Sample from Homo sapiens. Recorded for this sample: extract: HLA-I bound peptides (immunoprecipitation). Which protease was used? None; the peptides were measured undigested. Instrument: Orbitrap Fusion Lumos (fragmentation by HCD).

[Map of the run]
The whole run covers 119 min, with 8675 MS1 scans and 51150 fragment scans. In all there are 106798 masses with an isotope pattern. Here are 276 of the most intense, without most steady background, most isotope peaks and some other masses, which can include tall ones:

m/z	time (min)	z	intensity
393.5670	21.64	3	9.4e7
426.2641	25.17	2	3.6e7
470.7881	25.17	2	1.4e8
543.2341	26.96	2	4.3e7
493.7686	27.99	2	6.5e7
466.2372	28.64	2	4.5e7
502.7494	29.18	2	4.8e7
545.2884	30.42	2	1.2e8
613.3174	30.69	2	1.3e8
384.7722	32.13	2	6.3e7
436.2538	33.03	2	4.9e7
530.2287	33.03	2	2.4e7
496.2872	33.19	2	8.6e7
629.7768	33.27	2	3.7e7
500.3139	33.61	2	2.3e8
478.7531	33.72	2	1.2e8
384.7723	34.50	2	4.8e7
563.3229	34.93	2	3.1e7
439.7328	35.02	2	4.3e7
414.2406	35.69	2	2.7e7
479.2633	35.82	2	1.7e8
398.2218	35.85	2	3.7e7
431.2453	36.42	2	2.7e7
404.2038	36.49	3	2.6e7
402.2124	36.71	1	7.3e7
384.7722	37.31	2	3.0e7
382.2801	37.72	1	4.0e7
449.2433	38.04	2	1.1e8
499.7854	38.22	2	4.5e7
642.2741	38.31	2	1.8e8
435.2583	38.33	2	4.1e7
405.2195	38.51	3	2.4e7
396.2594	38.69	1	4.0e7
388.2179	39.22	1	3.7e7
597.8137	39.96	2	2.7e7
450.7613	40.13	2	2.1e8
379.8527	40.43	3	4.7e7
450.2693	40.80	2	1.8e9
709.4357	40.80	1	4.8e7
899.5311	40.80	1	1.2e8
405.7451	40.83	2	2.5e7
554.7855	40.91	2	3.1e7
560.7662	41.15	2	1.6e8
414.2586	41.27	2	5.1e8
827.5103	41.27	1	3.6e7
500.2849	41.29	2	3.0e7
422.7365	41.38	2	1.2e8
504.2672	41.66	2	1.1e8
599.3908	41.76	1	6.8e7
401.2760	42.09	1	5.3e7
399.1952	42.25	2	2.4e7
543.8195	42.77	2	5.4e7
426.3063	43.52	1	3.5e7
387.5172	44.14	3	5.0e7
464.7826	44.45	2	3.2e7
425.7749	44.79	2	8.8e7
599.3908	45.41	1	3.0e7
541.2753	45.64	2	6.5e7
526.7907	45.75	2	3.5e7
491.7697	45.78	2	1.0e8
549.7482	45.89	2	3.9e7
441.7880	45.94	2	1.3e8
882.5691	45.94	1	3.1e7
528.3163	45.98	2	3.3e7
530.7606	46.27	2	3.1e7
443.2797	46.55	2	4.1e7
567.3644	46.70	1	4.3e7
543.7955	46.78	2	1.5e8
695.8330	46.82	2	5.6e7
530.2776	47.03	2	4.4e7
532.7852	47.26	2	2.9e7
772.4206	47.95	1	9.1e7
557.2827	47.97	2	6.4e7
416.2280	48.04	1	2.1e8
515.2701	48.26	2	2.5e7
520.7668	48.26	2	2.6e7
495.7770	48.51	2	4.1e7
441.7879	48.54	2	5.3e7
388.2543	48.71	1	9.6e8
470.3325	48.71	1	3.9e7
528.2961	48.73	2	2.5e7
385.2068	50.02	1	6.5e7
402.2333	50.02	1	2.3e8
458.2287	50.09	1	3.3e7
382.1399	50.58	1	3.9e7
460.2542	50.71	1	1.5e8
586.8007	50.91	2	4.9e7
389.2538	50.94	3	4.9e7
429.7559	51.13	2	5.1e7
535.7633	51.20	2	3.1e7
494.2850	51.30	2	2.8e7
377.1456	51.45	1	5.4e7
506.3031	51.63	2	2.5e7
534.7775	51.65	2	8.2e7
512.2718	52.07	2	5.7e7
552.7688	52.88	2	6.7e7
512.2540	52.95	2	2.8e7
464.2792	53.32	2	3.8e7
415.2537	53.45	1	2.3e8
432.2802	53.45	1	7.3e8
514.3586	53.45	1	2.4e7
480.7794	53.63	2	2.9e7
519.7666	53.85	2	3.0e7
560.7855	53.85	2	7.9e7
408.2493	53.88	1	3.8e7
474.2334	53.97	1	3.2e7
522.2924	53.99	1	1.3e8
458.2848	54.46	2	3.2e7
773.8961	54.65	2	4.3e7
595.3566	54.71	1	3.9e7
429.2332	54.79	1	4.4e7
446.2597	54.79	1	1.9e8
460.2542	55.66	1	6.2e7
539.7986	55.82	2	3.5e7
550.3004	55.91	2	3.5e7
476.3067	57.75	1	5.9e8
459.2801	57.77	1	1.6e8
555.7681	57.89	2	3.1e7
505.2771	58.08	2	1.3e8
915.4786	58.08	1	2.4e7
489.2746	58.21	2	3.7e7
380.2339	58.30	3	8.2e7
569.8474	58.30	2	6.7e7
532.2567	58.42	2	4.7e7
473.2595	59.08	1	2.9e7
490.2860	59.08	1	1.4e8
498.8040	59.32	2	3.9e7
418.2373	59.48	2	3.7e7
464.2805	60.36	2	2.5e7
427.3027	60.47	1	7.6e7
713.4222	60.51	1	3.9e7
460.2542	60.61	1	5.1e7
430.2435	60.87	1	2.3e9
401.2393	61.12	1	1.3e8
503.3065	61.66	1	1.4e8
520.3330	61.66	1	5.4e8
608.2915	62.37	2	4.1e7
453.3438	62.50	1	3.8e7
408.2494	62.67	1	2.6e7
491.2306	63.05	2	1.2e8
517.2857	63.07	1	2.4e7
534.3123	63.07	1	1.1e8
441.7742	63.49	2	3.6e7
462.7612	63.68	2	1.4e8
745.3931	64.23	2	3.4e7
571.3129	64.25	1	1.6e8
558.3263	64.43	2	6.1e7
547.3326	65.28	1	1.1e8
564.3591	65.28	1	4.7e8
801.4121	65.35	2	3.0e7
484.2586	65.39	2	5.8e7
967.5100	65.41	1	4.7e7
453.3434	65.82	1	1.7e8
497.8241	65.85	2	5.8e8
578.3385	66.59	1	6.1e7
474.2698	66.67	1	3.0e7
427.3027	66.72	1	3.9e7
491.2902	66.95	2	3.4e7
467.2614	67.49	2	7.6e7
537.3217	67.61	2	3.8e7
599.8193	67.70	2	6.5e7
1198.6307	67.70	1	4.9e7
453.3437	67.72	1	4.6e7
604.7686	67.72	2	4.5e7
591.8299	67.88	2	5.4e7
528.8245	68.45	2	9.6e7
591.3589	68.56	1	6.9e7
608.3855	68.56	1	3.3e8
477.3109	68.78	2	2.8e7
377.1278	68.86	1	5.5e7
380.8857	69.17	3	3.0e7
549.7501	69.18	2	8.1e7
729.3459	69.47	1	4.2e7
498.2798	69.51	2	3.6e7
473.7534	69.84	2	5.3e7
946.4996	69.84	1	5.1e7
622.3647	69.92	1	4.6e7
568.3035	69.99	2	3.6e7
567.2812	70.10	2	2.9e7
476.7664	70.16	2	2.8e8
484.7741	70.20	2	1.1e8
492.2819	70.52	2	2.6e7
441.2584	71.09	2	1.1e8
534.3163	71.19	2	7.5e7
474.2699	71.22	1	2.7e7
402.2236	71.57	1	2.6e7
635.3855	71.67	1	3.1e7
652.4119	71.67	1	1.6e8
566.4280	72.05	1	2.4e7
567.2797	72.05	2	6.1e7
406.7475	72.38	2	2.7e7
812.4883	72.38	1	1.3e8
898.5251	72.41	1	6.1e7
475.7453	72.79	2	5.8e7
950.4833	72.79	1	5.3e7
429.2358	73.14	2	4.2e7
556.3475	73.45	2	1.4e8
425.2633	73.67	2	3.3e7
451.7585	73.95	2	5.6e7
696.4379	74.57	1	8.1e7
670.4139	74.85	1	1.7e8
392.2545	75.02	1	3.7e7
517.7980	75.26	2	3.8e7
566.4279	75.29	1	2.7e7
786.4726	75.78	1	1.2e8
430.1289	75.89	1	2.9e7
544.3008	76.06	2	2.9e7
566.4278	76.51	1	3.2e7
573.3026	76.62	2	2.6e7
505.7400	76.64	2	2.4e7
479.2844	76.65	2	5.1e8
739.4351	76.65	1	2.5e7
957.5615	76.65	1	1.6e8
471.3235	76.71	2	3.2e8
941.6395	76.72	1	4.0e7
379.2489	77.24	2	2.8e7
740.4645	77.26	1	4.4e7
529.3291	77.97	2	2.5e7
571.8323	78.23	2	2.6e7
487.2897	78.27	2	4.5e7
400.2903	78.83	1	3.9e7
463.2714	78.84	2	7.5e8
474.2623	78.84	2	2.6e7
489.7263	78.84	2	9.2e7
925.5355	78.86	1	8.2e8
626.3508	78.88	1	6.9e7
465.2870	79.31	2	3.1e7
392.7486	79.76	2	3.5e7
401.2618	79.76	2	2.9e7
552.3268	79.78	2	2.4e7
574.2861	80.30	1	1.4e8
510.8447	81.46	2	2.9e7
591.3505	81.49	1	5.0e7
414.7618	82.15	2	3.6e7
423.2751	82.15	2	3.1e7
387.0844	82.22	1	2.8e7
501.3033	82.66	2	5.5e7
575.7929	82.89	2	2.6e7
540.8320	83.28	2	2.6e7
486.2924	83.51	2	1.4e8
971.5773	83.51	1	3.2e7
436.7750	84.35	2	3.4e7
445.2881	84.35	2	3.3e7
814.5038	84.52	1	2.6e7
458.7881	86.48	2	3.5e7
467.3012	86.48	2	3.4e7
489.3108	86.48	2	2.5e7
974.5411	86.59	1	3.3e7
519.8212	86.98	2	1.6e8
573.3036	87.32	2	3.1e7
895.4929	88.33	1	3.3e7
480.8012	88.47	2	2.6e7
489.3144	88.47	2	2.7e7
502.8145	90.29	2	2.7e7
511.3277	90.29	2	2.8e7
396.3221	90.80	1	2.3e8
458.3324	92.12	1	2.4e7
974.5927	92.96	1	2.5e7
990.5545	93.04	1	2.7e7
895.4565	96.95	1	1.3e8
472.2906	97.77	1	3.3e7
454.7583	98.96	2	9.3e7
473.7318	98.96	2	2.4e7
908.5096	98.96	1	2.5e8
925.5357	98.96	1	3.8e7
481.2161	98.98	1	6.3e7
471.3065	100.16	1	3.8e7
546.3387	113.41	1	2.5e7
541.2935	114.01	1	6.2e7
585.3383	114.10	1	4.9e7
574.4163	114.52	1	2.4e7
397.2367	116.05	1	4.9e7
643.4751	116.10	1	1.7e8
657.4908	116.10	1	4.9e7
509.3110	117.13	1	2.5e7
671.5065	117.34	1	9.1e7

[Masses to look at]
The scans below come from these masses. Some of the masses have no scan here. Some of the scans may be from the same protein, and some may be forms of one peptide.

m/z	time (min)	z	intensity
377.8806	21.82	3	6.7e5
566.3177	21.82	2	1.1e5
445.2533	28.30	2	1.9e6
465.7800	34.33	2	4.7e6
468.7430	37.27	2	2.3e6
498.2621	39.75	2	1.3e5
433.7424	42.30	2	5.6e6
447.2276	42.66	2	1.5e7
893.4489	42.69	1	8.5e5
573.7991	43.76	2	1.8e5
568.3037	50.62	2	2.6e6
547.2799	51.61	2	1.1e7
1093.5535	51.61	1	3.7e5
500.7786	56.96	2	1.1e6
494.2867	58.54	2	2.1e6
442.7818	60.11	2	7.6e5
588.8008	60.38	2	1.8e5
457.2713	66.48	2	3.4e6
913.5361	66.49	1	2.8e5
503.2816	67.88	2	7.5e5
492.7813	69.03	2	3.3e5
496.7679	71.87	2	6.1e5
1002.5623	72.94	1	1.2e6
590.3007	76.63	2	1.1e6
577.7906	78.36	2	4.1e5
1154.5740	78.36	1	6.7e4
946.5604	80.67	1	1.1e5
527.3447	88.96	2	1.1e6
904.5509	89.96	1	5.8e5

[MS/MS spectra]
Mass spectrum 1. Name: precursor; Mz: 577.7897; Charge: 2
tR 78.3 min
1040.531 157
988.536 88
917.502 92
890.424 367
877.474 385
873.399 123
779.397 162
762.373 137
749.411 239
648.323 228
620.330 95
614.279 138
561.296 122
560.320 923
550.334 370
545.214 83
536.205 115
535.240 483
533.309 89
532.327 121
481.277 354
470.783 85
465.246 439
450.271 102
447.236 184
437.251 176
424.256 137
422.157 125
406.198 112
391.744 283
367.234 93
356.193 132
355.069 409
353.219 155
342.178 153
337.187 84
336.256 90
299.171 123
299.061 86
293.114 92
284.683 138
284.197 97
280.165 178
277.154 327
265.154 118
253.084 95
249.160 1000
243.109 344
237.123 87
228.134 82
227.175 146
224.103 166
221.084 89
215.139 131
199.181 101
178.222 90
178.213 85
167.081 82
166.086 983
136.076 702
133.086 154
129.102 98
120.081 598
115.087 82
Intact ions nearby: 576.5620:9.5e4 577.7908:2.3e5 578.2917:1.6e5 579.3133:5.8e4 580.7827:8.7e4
First choice: LYEEINQVF
Chance of being right: 0.99
Ions assigned:
120.081	imm. F
136.076	imm. Y
166.086	y1
249.160	a2
265.154	y2
277.154	b2
342.178	NQV internal
356.193	INQ internal
406.198	b3
422.157	YEE internal
535.240	b4
620.330	a5
648.323	b5
762.373	b6
873.399	b7-NH3
890.424	b7

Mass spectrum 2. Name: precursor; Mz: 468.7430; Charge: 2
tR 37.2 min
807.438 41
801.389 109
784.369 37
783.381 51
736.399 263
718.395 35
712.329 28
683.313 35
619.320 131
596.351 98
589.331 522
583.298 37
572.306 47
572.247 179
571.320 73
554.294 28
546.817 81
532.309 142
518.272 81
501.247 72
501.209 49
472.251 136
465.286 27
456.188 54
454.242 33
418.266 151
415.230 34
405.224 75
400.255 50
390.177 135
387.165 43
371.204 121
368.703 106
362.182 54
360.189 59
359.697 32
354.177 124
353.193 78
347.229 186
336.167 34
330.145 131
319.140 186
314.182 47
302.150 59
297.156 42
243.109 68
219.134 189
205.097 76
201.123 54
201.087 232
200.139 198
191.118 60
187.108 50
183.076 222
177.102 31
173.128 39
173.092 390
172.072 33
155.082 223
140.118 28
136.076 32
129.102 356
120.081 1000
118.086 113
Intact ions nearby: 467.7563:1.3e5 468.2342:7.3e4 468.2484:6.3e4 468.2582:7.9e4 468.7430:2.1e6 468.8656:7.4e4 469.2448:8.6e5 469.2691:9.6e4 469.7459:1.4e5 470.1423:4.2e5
First choice: EAFGNAKTV
Chance of being right: 0.99
Ions assigned:
118.086	y1
120.081	imm. F
172.072	GN internal
173.092	a2
177.102	FG-CO internal
183.076	b2-H2O
200.139	AK internal
201.087	b2
201.123	y2-H2O
205.097	FG internal
219.134	y2
243.109	GNA internal
314.182	NAK internal
319.140	FGN internal
330.145	b3-H2O
347.229	y3
359.697	y7-H2O++
360.189	y7-NH3++
368.703	y7++
371.204	GNAK internal
387.165	b4-H2O
390.177	AFGN internal
400.255	y4-H2O
415.230	NAKT internal
418.266	y4
501.209	b5-H2O
532.309	y5
571.320	y6-H2O
572.247	b6-H2O
572.306	y6-NH3
589.331	y6
718.395	y7-H2O
736.399	y7
801.389	b8-H2O
807.438	y8

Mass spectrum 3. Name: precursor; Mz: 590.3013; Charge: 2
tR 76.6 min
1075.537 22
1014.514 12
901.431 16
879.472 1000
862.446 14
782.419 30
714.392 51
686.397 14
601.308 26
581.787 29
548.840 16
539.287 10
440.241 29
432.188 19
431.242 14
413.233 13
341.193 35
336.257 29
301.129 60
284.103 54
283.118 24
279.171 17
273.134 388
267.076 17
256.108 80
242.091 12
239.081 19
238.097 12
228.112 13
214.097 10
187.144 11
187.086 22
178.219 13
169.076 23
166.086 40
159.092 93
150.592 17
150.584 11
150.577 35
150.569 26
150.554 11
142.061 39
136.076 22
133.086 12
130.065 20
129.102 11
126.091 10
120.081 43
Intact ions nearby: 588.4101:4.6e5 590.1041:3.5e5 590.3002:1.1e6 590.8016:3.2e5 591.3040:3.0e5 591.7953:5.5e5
First choice: NWPSRPYLF
Chance of being right: 0.99
Ions assigned:
120.081	imm. F
136.076	imm. Y
159.092	imm. W
166.086	y1
273.134	a2
279.171	y2
283.118	b2-H2O
284.103	b2-NH3
301.129	b2
341.193	PSR internal
440.241	y7++
539.287	y4
581.787	precursor-NH3++
601.308	PSRPY internal
714.392	PSRPYL internal
782.419	y6
862.446	y7-NH3
879.472	y7
901.431	b7
1014.514	b8

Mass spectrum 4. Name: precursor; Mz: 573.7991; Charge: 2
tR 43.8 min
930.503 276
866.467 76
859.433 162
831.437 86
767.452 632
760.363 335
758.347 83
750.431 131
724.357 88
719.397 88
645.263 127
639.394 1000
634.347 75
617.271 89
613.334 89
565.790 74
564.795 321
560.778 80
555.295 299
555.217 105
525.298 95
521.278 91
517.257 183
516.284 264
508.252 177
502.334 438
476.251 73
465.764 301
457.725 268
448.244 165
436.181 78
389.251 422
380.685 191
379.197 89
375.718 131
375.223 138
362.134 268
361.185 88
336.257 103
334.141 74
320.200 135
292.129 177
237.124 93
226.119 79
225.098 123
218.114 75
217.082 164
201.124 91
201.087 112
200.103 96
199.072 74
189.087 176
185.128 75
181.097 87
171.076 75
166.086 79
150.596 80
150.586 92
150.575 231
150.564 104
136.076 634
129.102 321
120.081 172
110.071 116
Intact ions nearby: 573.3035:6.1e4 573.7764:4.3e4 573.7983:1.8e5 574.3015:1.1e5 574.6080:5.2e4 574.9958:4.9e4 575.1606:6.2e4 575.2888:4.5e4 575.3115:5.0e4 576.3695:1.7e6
First choice: DTYQHLRTI
Chance of being right: 0.99
Ions assigned:
110.071	imm. H
136.076	imm. Y
189.087	a2
199.072	b2-H2O
217.082	b2
292.129	YQ internal
320.200	y5++
362.134	b3-H2O
375.223	y6-H2O++
375.718	y6-NH3++
389.251	y3
457.725	b7++
465.764	y7++
502.334	y4
508.252	b8++
516.284	y8++
564.795	precursor-H2O++
617.271	a5
639.394	y5
645.263	b5
750.431	y6-NH3
758.347	b6
767.452	y6

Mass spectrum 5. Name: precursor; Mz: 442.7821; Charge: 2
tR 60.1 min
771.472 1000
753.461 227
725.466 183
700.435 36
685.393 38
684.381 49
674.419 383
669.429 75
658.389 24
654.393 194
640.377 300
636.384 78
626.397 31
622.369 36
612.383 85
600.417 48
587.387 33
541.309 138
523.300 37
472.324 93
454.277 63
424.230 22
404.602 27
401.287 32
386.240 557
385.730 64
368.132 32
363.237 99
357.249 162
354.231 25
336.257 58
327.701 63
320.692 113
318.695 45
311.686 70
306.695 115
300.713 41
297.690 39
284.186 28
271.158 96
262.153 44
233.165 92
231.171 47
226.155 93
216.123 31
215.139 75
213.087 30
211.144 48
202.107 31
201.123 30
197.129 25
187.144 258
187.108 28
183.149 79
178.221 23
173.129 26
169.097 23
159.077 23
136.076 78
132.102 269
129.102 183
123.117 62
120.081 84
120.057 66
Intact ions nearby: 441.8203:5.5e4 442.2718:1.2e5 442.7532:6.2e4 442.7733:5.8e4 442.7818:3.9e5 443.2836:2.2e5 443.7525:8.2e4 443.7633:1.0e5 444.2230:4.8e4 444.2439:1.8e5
First choice: LPSRISVI
Chance of being right: 0.95
Ions assigned:
132.102	y1
169.097	SV-H2O internal
173.129	IS-CO internal
183.149	a2
187.108	SV internal
201.123	IS internal
211.144	b2
231.171	y2
284.186	b5++
318.695	b6-H2O++
327.701	b6++
386.240	y7++
454.277	b4
541.309	PSRIS internal
587.387	y5
626.397	a6
636.384	b6-H2O
640.377	PSRISV internal
654.393	b6
674.419	y6
725.466	a7
753.461	b7
771.472	y7

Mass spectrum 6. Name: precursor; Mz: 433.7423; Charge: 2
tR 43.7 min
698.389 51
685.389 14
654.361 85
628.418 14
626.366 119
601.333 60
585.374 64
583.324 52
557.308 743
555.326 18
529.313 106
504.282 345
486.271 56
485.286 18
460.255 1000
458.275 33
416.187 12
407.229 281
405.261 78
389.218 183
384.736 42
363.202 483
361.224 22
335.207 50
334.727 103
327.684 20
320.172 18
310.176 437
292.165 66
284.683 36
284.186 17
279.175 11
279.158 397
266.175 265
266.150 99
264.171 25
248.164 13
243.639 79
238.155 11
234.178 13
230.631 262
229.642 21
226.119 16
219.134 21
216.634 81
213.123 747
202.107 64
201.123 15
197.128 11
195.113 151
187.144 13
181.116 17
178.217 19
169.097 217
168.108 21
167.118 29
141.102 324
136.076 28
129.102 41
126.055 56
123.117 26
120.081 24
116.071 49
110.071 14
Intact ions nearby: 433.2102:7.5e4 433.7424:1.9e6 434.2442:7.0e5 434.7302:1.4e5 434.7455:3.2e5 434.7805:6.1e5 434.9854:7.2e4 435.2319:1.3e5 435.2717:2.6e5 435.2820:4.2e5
First choice: none found

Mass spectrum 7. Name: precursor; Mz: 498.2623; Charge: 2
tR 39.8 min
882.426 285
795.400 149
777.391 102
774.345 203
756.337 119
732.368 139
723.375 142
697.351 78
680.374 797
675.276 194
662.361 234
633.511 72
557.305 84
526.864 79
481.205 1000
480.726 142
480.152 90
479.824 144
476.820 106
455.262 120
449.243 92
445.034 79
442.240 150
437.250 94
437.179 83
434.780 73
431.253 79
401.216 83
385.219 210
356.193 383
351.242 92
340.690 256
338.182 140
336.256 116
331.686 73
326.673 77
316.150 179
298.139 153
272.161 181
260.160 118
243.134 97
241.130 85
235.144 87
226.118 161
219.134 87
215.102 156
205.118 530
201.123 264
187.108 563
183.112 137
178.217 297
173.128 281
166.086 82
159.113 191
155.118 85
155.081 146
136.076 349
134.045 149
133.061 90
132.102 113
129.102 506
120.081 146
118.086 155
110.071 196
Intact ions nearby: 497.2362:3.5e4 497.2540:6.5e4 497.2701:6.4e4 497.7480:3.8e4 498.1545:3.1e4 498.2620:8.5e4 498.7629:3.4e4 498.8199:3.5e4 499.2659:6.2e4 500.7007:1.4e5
First choice: LSDPQVHTV
Chance of being right: 0.99
Ions assigned:
110.071	imm. H
118.086	y1
173.128	a2
183.112	b2-H2O
201.123	b2
219.134	y2
298.139	b3-H2O
316.150	b3
331.686	y6-H2O++
338.182	y3-H2O
340.690	y6++
356.193	y3
437.250	y4-H2O
455.262	y4
662.361	y6-H2O
680.374	y6
777.391	b7
795.400	y7
882.426	y8

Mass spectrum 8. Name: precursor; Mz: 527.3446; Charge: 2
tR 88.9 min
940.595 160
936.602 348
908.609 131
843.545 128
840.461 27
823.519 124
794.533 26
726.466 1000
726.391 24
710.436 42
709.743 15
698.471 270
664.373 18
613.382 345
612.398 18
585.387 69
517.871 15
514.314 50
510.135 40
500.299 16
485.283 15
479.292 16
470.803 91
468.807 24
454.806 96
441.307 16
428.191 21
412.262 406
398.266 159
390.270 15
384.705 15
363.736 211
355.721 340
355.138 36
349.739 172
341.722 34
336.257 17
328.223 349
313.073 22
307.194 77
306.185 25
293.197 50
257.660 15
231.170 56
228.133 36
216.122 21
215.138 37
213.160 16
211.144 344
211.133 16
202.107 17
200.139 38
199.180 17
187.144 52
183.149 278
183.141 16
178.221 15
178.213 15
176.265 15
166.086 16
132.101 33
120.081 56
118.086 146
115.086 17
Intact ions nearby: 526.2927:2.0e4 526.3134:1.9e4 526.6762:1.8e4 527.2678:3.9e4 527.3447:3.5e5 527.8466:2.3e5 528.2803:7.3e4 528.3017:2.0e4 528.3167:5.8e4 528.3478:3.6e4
First choice: LPFRVIPLV
Chance of being right: 0.99
Ions assigned:
118.086	y1
120.081	imm. F
183.149	a2
211.144	b2
213.160	y2-H2O
231.170	y2
257.660	b4++
307.194	b5++
328.223	y3
363.736	b6++
412.262	b7++
441.307	y4
468.807	b8++
470.803	y8++
500.299	PFRV internal
514.314	b4
585.387	a5
613.382	b5
698.471	a6
710.436	PFRVIP internal
726.466	b6
823.519	b7
843.545	y7
908.609	a8
936.602	b8
940.595	y8

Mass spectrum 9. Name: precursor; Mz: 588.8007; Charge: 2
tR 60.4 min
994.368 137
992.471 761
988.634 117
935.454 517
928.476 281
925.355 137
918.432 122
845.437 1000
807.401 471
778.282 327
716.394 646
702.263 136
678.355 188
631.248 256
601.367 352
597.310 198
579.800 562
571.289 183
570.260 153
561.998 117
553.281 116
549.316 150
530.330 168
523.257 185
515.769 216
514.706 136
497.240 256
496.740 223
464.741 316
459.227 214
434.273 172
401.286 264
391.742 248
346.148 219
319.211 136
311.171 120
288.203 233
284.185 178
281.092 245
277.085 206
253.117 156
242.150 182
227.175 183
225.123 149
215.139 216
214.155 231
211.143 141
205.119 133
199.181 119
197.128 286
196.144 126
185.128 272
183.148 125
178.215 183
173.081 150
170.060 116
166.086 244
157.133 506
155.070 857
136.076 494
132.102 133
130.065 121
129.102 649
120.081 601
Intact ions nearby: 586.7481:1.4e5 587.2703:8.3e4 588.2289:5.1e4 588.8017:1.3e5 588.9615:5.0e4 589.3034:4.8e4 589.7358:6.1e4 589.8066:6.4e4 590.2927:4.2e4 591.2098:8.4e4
First choice: ALM[Oxidation]EDAEIRL
Chance of being right: 0.99
Ions assigned:
132.102	y1
157.133	a2
185.128	b2
288.203	y2
401.286	y3
464.741	y8-CH4SO++
496.740	y8++
497.240	y8++ 13C
523.257	b9++
530.330	y4
553.281	y9++
579.800	precursor-H2O++
601.367	y5
716.394	y6
845.437	y7
928.476	y8-CH4SO
992.471	y8

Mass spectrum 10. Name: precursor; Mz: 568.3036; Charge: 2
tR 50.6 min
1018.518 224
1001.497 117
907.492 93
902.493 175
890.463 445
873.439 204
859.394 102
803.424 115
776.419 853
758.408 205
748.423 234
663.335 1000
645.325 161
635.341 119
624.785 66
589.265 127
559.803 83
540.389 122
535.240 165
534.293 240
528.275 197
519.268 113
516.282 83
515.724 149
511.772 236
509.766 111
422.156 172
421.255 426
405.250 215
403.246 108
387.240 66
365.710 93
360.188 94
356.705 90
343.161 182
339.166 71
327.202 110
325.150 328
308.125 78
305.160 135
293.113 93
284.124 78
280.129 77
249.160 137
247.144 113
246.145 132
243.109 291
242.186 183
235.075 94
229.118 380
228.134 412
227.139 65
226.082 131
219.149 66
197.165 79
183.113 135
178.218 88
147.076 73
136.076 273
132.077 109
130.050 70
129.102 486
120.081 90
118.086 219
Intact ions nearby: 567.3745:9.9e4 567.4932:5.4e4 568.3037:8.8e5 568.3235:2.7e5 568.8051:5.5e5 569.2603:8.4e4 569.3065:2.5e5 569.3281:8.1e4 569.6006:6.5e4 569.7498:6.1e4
First choice: KLYEEINQV
Chance of being right: 0.99
Ions assigned:
118.086	y1
136.076	imm. Y
228.134	y2-H2O
229.118	y2-NH3
242.186	b2
243.109	NQ internal
246.145	y2
293.113	YE internal
343.161	y3-NH3
360.188	y3
387.240	b3-H2O
405.250	b3
422.156	YEE internal
509.766	b8++
516.282	b4-H2O
534.293	b4
535.240	LYEE internal
635.341	a5
645.325	b5-H2O
663.335	b5
748.423	a6
758.408	b6-H2O
776.419	b6
873.439	b7-NH3
890.463	b7
1001.497	b8-NH3
1018.518	b8

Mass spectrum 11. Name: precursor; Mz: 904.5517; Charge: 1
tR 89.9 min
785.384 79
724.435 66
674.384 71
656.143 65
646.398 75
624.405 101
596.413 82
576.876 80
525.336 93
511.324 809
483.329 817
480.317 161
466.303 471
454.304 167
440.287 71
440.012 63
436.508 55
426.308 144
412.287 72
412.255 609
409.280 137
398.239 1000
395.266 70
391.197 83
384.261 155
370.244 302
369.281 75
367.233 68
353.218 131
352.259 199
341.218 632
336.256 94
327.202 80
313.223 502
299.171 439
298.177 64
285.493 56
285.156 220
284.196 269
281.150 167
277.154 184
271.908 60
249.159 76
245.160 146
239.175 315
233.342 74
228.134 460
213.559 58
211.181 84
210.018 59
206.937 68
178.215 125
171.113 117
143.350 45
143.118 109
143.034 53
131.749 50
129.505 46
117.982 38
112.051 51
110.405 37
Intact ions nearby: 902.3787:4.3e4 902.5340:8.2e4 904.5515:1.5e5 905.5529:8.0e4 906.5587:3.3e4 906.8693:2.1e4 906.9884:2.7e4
First choice: AVIGGLIYV
Chance of being right: 0.60
Close rivals: AVLNLLYV (confidence 0.30)
More than one peptide fits the precursor and some of the fragments.
Ions assigned for the first candidate:
143.118	a2
171.113	b2
228.134	IGG internal
281.150	y2
284.196	b3
313.223	a4
327.202	VIGG internal
341.218	b4
370.244	a5
398.239	b5
483.329	a6
511.324	b6
596.413	a7
624.405	b7

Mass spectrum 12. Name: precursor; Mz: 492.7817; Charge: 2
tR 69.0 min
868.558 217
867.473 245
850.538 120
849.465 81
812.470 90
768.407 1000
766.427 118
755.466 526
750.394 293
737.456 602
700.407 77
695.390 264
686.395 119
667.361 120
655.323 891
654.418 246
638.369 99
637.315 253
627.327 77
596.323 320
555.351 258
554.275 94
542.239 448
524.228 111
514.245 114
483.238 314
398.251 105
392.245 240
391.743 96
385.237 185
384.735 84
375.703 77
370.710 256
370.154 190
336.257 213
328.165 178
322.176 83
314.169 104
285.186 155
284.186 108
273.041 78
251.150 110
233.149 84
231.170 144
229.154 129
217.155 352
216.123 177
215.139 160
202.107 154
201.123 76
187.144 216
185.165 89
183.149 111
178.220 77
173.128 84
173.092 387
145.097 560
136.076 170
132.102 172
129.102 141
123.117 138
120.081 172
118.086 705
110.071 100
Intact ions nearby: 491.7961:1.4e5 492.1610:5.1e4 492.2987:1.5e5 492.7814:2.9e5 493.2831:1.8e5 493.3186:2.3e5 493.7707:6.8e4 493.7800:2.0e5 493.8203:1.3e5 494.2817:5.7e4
First choice: TATMHILVV
Chance of being right: 0.99
Ions assigned:
110.071	imm. H
118.086	y1
145.097	a2
173.092	b2
217.155	y2
251.150	HI internal
328.165	b6++
370.154	TMH internal
375.703	b7-H2O++
483.238	TMHI internal
514.245	a5
524.228	b5-H2O
542.239	b5
627.327	a6
637.315	b6-H2O
655.323	b6
750.394	b7-H2O
768.407	b7
812.470	y7
849.465	b8-H2O
867.473	b8

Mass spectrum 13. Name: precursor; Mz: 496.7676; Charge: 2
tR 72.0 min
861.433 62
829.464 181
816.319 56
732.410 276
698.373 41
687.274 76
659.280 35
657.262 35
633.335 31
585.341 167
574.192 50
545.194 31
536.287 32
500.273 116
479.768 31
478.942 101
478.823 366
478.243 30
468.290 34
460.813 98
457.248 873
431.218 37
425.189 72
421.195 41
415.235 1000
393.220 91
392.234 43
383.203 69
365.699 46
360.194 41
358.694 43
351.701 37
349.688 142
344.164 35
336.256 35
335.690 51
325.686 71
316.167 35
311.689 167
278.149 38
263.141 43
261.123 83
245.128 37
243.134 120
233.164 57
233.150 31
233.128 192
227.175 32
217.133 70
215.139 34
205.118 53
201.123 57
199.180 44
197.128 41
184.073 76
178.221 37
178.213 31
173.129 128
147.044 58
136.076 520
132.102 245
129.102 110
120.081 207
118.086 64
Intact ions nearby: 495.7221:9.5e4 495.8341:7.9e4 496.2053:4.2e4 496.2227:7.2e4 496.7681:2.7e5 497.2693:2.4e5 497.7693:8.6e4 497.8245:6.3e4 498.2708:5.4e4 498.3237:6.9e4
First choice: YPFKPPMI
Chance of being right: 0.99
Ions assigned:
120.081	imm. F
132.102	y1
136.076	imm. Y
217.133	PF-CO internal
233.128	a2
245.128	PF internal
261.123	b2
263.141	y2
360.194	y3
365.699	b6++
415.235	y7++
431.218	b7++
457.248	y4
536.287	b4
585.341	y5
633.335	b5
698.373	PFKPPM internal
732.410	y6
829.464	y7
861.433	b7

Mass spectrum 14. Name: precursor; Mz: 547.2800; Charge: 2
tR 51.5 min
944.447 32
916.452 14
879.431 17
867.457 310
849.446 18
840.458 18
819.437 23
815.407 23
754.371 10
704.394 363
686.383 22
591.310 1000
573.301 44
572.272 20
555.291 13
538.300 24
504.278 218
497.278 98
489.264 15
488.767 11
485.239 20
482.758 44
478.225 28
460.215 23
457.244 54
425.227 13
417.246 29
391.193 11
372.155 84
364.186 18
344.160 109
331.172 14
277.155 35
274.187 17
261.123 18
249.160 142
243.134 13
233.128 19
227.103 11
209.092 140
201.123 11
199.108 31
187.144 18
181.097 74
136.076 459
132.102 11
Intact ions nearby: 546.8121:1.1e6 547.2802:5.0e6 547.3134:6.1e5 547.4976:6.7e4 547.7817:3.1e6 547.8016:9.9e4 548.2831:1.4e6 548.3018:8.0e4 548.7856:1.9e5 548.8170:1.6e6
First choice: EPYLSSREI
Chance of being right: 0.99
Ions assigned:
132.102	y1
136.076	imm. Y
199.108	a2
201.123	LS internal
209.092	b2-H2O
227.103	b2
233.128	PY-CO internal
243.134	y2-H2O
249.160	YL-CO internal
261.123	PY internal
277.155	YL internal
331.172	SSR internal
364.186	YLS internal
372.155	b3-H2O
417.246	y3
425.227	y7-H2O++
460.215	SSRE internal
482.758	y8++
485.239	b4-H2O
504.278	y4
572.272	b5-H2O
573.301	y5-H2O
591.310	y5
686.383	y6-H2O
704.394	y6
815.407	b7-H2O
849.446	y7-H2O
867.457	y7
944.447	b8-H2O

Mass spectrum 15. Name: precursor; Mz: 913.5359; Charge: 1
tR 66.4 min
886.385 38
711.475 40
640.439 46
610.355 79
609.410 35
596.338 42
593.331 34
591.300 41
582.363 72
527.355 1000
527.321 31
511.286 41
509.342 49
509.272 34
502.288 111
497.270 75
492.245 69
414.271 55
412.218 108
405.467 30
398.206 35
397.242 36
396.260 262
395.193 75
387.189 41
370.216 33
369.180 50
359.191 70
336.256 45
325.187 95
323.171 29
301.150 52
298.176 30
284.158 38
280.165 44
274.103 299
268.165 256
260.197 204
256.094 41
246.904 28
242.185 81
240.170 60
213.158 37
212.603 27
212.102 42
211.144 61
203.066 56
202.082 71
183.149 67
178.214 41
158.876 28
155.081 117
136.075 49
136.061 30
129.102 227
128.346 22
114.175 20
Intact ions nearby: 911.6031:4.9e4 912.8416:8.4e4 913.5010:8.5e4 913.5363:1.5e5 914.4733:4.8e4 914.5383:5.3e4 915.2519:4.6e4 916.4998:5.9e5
First choice: SDAIPGLKI
Chance of being right: 0.99
Ions assigned:
203.066	b2
242.185	y2-H2O
260.197	y2
268.165	IPG internal
274.103	b3
359.191	a4
369.180	b4-H2O
387.189	b4
396.260	PGLK internal
527.355	y5
640.439	y6
711.475	y7

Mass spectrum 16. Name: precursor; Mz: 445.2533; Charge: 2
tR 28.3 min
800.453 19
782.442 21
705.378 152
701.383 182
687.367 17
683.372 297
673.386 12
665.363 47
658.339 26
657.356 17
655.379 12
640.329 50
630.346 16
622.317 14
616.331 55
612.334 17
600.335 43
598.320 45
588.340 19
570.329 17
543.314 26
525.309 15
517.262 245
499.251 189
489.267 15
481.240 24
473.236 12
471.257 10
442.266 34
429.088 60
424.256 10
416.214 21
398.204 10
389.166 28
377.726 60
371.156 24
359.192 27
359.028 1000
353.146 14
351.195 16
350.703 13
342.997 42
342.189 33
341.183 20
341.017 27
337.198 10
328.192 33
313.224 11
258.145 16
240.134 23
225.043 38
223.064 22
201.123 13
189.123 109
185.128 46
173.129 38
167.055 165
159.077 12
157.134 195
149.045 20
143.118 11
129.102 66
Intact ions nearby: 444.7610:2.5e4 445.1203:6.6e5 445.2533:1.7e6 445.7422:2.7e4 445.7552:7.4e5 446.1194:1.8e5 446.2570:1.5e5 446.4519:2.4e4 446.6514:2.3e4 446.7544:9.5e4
First choice: AIKETGTVA
Chance of being right: 0.99
Ions assigned:
157.134	a2
185.128	b2
189.123	y2
240.134	GTV-H2O internal
258.145	GTV internal
313.224	b3
341.183	KET-H2O internal
342.189	b7-H2O++
351.195	b7++
359.192	KET internal
389.166	ETGT internal
416.214	KETG internal
424.256	b4-H2O
442.266	b4
543.314	b5
600.335	b6
673.386	a7
683.372	b7-H2O
687.367	y7-H2O
701.383	b7
705.378	y7
782.442	b8-H2O
800.453	b8

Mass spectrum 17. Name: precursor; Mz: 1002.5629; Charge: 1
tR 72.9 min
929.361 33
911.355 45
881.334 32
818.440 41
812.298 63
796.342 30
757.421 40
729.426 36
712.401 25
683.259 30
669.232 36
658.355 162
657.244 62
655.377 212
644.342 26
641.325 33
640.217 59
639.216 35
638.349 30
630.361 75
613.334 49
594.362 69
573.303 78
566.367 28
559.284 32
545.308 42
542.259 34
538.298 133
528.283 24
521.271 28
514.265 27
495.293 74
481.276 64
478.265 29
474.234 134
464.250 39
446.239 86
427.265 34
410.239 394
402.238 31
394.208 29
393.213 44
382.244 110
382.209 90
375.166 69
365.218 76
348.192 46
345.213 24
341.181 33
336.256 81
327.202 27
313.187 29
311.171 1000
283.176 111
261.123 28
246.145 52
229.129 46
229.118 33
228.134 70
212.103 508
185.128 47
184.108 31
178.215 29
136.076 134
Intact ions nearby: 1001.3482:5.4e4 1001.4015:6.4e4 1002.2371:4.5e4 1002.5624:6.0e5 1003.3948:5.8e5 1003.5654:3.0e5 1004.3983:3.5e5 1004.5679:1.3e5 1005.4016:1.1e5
First choice: ALYPNVVQV
Chance of being right: 0.99
Ions assigned:
136.076	imm. Y
185.128	b2
228.134	y2-H2O
246.145	y2
327.202	y3-H2O
345.213	y3
348.192	b3
542.259	b5-NH3
559.284	b5
630.361	a6
638.349	y6-NH3
641.325	b6-NH3
655.377	y6
658.355	b6
729.426	a7
757.421	b7
818.440	y7

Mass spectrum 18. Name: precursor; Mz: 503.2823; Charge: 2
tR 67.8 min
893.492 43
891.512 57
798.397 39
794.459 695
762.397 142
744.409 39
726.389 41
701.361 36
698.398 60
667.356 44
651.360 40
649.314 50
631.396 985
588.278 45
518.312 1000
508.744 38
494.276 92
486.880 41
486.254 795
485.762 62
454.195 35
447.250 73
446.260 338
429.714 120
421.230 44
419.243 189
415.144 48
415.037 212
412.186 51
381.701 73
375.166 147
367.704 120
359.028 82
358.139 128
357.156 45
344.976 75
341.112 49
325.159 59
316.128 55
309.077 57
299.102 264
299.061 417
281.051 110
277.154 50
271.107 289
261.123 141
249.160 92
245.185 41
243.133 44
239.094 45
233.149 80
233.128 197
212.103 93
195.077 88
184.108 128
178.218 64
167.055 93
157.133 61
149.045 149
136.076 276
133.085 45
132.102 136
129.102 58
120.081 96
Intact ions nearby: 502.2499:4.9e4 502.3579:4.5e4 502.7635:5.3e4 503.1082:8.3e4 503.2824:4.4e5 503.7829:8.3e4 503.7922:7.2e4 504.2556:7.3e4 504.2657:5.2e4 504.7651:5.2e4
First choice: NPYIVRMI
Chance of being right: 0.99
Ions assigned:
132.102	y1
136.076	imm. Y
184.108	a2
195.077	b2-NH3
212.103	b2
233.128	PY-CO internal
249.160	YI-CO internal
261.123	PY internal
277.154	YI internal
357.156	b3-H2O
358.139	b3-NH3
375.166	b3
419.243	y3
446.260	y7++
494.276	precursor-H2O++
518.312	y4
631.396	y5
726.389	b6-NH3
794.459	y6
891.512	y7

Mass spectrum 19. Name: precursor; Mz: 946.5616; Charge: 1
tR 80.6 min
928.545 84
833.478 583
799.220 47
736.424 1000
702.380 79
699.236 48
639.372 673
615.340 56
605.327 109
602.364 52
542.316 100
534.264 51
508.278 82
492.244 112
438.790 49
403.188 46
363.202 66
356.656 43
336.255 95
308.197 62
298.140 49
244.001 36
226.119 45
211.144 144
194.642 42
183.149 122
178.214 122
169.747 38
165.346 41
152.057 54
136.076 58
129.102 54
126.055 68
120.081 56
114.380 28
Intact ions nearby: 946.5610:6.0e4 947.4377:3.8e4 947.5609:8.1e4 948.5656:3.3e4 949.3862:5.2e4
First choice: LPPPPAELL
Chance of being right: 0.99
Ions assigned:
183.149	a2
211.144	b2
298.140	PAE internal
308.197	b3
363.202	PPPA internal
492.244	PPPAE internal
508.278	PPAEL internal
542.316	y5
605.327	PPPAEL internal
639.372	y6
702.380	b7
736.424	y7
833.478	y8
928.545	precursor-H2O

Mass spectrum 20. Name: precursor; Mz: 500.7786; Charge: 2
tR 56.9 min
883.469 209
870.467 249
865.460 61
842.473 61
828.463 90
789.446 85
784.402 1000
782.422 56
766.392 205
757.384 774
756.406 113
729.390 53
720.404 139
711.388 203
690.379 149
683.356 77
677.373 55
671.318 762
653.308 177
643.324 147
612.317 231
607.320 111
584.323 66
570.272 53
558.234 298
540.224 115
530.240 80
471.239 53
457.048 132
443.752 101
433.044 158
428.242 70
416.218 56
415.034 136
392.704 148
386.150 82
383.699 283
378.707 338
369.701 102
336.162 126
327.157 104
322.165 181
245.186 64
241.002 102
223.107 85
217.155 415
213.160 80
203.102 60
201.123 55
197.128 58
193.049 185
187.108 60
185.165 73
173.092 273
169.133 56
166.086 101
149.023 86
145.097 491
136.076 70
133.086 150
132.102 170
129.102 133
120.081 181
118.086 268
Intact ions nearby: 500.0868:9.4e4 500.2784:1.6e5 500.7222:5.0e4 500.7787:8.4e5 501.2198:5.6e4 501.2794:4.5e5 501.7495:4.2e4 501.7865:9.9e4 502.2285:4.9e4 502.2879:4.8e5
Against scan 12, this peptide measures about 15.99 Da heavier. Recurring here: scan 12's b2, y1 and y2. Shifted by that mass, divided by the ion's charge: scan 12's b5 to 558.234, b6 to 671.318, b6++ to 336.162, b7 to 784.402, b8 to 883.469.
First choice: TATM[Oxidation]HILVV
Chance of being right: 0.99
Ions assigned:
118.086	y1
145.097	a2
173.092	b2
185.165	LV-CO internal
213.160	LV internal
217.155	y2
327.157	b6-H2O++
336.162	b6++
383.699	b7-H2O++
386.150	TM[Oxidation]H internal
392.704	b7++
530.240	a5
540.224	b5-H2O
558.234	b5
607.320	b6-CH4SO
643.324	a6
653.308	b6-H2O
671.318	b6
720.404	b7-CH4SO
756.406	a7
766.392	b7-H2O
784.402	b7
828.463	y7
865.460	b8-H2O
883.469	b8

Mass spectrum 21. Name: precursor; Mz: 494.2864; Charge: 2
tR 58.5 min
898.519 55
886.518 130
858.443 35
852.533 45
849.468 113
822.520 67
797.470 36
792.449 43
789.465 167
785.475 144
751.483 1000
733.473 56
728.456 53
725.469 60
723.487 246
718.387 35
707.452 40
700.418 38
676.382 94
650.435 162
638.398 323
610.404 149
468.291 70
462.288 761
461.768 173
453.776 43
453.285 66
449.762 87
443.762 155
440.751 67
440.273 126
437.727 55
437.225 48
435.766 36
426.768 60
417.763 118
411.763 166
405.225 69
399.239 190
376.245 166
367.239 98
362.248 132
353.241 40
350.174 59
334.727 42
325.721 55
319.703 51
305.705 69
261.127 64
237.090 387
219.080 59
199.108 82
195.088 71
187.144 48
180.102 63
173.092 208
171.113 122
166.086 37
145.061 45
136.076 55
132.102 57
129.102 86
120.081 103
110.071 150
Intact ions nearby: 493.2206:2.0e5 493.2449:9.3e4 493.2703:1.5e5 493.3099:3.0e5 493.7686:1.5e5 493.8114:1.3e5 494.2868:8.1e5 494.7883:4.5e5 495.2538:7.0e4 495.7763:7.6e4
First choice: TPIRGLLM[Oxidation]A
Chance of being right: 0.99
Ions assigned:
171.113	a2
173.092	y2-CH4SO
199.108	b2
219.080	y2-H2O
237.090	y2
261.127	LM[Oxidation] internal
319.703	b6++
350.174	y3
367.239	b7-H2O++
376.245	b7++
411.763	y8-CH4SO++
443.762	y8++
449.762	b8++
462.288	precursor-CH4SO++
468.291	b4
610.404	a6
638.398	b6
650.435	PIRGLL internal
676.382	y6
723.487	a7
725.469	y7-CH4SO
733.473	b7-H2O
751.483	b7
789.465	y7
822.520	y8-CH4SO
886.518	y8
898.519	b8

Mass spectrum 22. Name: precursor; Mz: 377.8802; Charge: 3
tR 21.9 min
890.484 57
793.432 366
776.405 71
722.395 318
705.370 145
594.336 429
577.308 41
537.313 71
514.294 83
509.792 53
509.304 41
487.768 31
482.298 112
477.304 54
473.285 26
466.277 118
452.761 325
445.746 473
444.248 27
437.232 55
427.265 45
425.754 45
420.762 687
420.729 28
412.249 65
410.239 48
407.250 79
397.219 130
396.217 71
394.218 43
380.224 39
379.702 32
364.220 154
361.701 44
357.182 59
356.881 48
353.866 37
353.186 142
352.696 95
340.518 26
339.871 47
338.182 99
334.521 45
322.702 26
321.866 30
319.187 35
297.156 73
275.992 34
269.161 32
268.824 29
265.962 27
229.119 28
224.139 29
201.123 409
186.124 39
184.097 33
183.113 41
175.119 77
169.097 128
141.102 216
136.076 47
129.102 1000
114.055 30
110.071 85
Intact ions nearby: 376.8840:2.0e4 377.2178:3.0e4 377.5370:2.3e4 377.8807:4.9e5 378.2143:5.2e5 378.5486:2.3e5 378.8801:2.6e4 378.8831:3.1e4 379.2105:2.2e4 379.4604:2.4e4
First choice: [Acetyl]-AKPAQGAKYR
Chance of being right: 0.99
Ions assigned:
114.055	b1
136.076	imm. Y
175.119	y1
224.139	b2-H2O
269.161	y4++
297.156	PAQ internal
338.182	y2
353.186	y6-NH3++
361.701	y6++
397.219	y7++
410.239	b4
437.232	y8-NH3++
445.746	y8++
466.277	y3
509.792	y9++
537.313	y4
577.308	b6-H2O
594.336	y5
705.370	y6-NH3
722.395	y6
776.405	y7-NH3
793.432	y7
890.484	y8

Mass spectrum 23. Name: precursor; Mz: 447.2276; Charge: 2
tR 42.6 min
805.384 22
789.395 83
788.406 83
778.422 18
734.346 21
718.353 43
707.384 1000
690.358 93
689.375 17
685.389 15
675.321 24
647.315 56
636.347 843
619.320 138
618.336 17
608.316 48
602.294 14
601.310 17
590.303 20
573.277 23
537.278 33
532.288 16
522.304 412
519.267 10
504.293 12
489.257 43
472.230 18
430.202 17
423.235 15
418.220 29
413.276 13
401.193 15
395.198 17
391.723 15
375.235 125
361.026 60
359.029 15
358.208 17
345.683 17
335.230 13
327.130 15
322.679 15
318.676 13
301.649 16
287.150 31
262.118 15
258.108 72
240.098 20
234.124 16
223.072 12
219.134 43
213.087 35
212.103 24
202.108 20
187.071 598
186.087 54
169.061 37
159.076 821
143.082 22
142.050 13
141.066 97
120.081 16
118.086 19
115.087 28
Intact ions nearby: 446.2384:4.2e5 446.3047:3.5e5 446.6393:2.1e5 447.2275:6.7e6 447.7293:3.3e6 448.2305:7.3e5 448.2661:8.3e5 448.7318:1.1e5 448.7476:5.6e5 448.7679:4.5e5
First choice: DAANFRTV
Chance of being right: 0.99
Ions assigned:
115.087	AA-CO internal
118.086	y1
120.081	imm. F
143.082	AA internal
159.076	a2
169.061	b2-H2O
186.087	AN internal
187.071	b2
219.134	y2
234.124	NF-CO internal
240.098	b3-H2O
258.108	b3
262.118	NF internal
318.676	y5++
345.683	y6-NH3++
358.208	y3-NH3
375.235	y3
418.220	NFR internal
489.257	ANFR internal
504.293	y4-H2O
519.267	NFRT internal
522.304	y4
618.336	y5-H2O
619.320	y5-NH3
636.347	y5
675.321	b6
689.375	y6-H2O
690.358	y6-NH3
707.384	y6
778.422	y7

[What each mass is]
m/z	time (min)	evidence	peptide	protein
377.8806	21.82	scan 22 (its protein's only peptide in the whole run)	[Acetyl]-AKPAQGAKYR	ANXA6 (rests on one peptide)
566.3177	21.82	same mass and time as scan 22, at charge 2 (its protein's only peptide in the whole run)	[Acetyl]-AKPAQGAKYR	ANXA6 (rests on one peptide)
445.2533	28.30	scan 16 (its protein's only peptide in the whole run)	AIKETGTVA	GPRASP1 (rests on one peptide)
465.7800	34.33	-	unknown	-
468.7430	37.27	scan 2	EAFGNAKTV	MYO1B (or a close relative)
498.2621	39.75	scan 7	LSDPQVHTV	DYNC1H1
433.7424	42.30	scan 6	unknown	-
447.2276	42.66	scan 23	DAANFRTV	MYO1B
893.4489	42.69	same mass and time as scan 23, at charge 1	DAANFRTV	MYO1B
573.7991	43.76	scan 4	DTYQHLRTI	CBL
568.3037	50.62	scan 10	KLYEEINQV	CYP20A1
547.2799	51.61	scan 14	EPYLSSREI	SPTBN1
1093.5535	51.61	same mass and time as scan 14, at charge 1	EPYLSSREI	SPTBN1
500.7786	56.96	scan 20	TATM[Oxidation]HILVV	INTS1
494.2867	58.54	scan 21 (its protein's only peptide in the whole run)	TPIRGLLM[Oxidation]A	SEMA4D (rests on one peptide)
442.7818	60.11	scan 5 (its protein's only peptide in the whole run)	LPSRISVI	JRKL (rests on one peptide)
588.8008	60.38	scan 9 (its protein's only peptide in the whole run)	ALM[Oxidation]EDAEIRL	EFR3B (rests on one peptide)
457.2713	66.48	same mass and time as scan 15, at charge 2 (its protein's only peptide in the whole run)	SDAIPGLKI	TBC1D15 (rests on one peptide)
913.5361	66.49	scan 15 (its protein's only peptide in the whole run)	SDAIPGLKI	TBC1D15 (rests on one peptide)
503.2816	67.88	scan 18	NPYIVRMI	SYK
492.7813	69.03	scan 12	TATMHILVV	INTS1
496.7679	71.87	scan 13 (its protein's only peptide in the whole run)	YPFKPPMI	UBE2L6 (rests on one peptide)
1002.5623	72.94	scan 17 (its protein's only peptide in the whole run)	ALYPNVVQV	DHX57 (rests on one peptide)
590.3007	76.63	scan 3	NWPSRPYLF	MYO1B
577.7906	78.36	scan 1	LYEEINQVF	CYP20A1
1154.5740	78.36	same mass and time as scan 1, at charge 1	LYEEINQVF	CYP20A1
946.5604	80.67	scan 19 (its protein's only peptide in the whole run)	LPPPPAELL	EVI2B (rests on one peptide)
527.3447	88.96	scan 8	LPFRVIPLV	AP2M1
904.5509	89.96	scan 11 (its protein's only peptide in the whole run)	AVIGGLIYV (uncertain)	AQP9, if the peptide is right (rests on one peptide)

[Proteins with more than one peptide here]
- Scans 1 and 10: 2 peptides of Cytochrome P450 20A1 (CYP20A1, Q6UW02). These scans cover residues 301-310 of its 462 residues.
- Scans 2, 3 and 23: 3 peptides of Unconventional myosin-Ib (MYO1B, O43795). These scans cover residues 150-158, 247-254 and 898-906 of its 1136 residues. 1 of the peptides could also come from a close relative.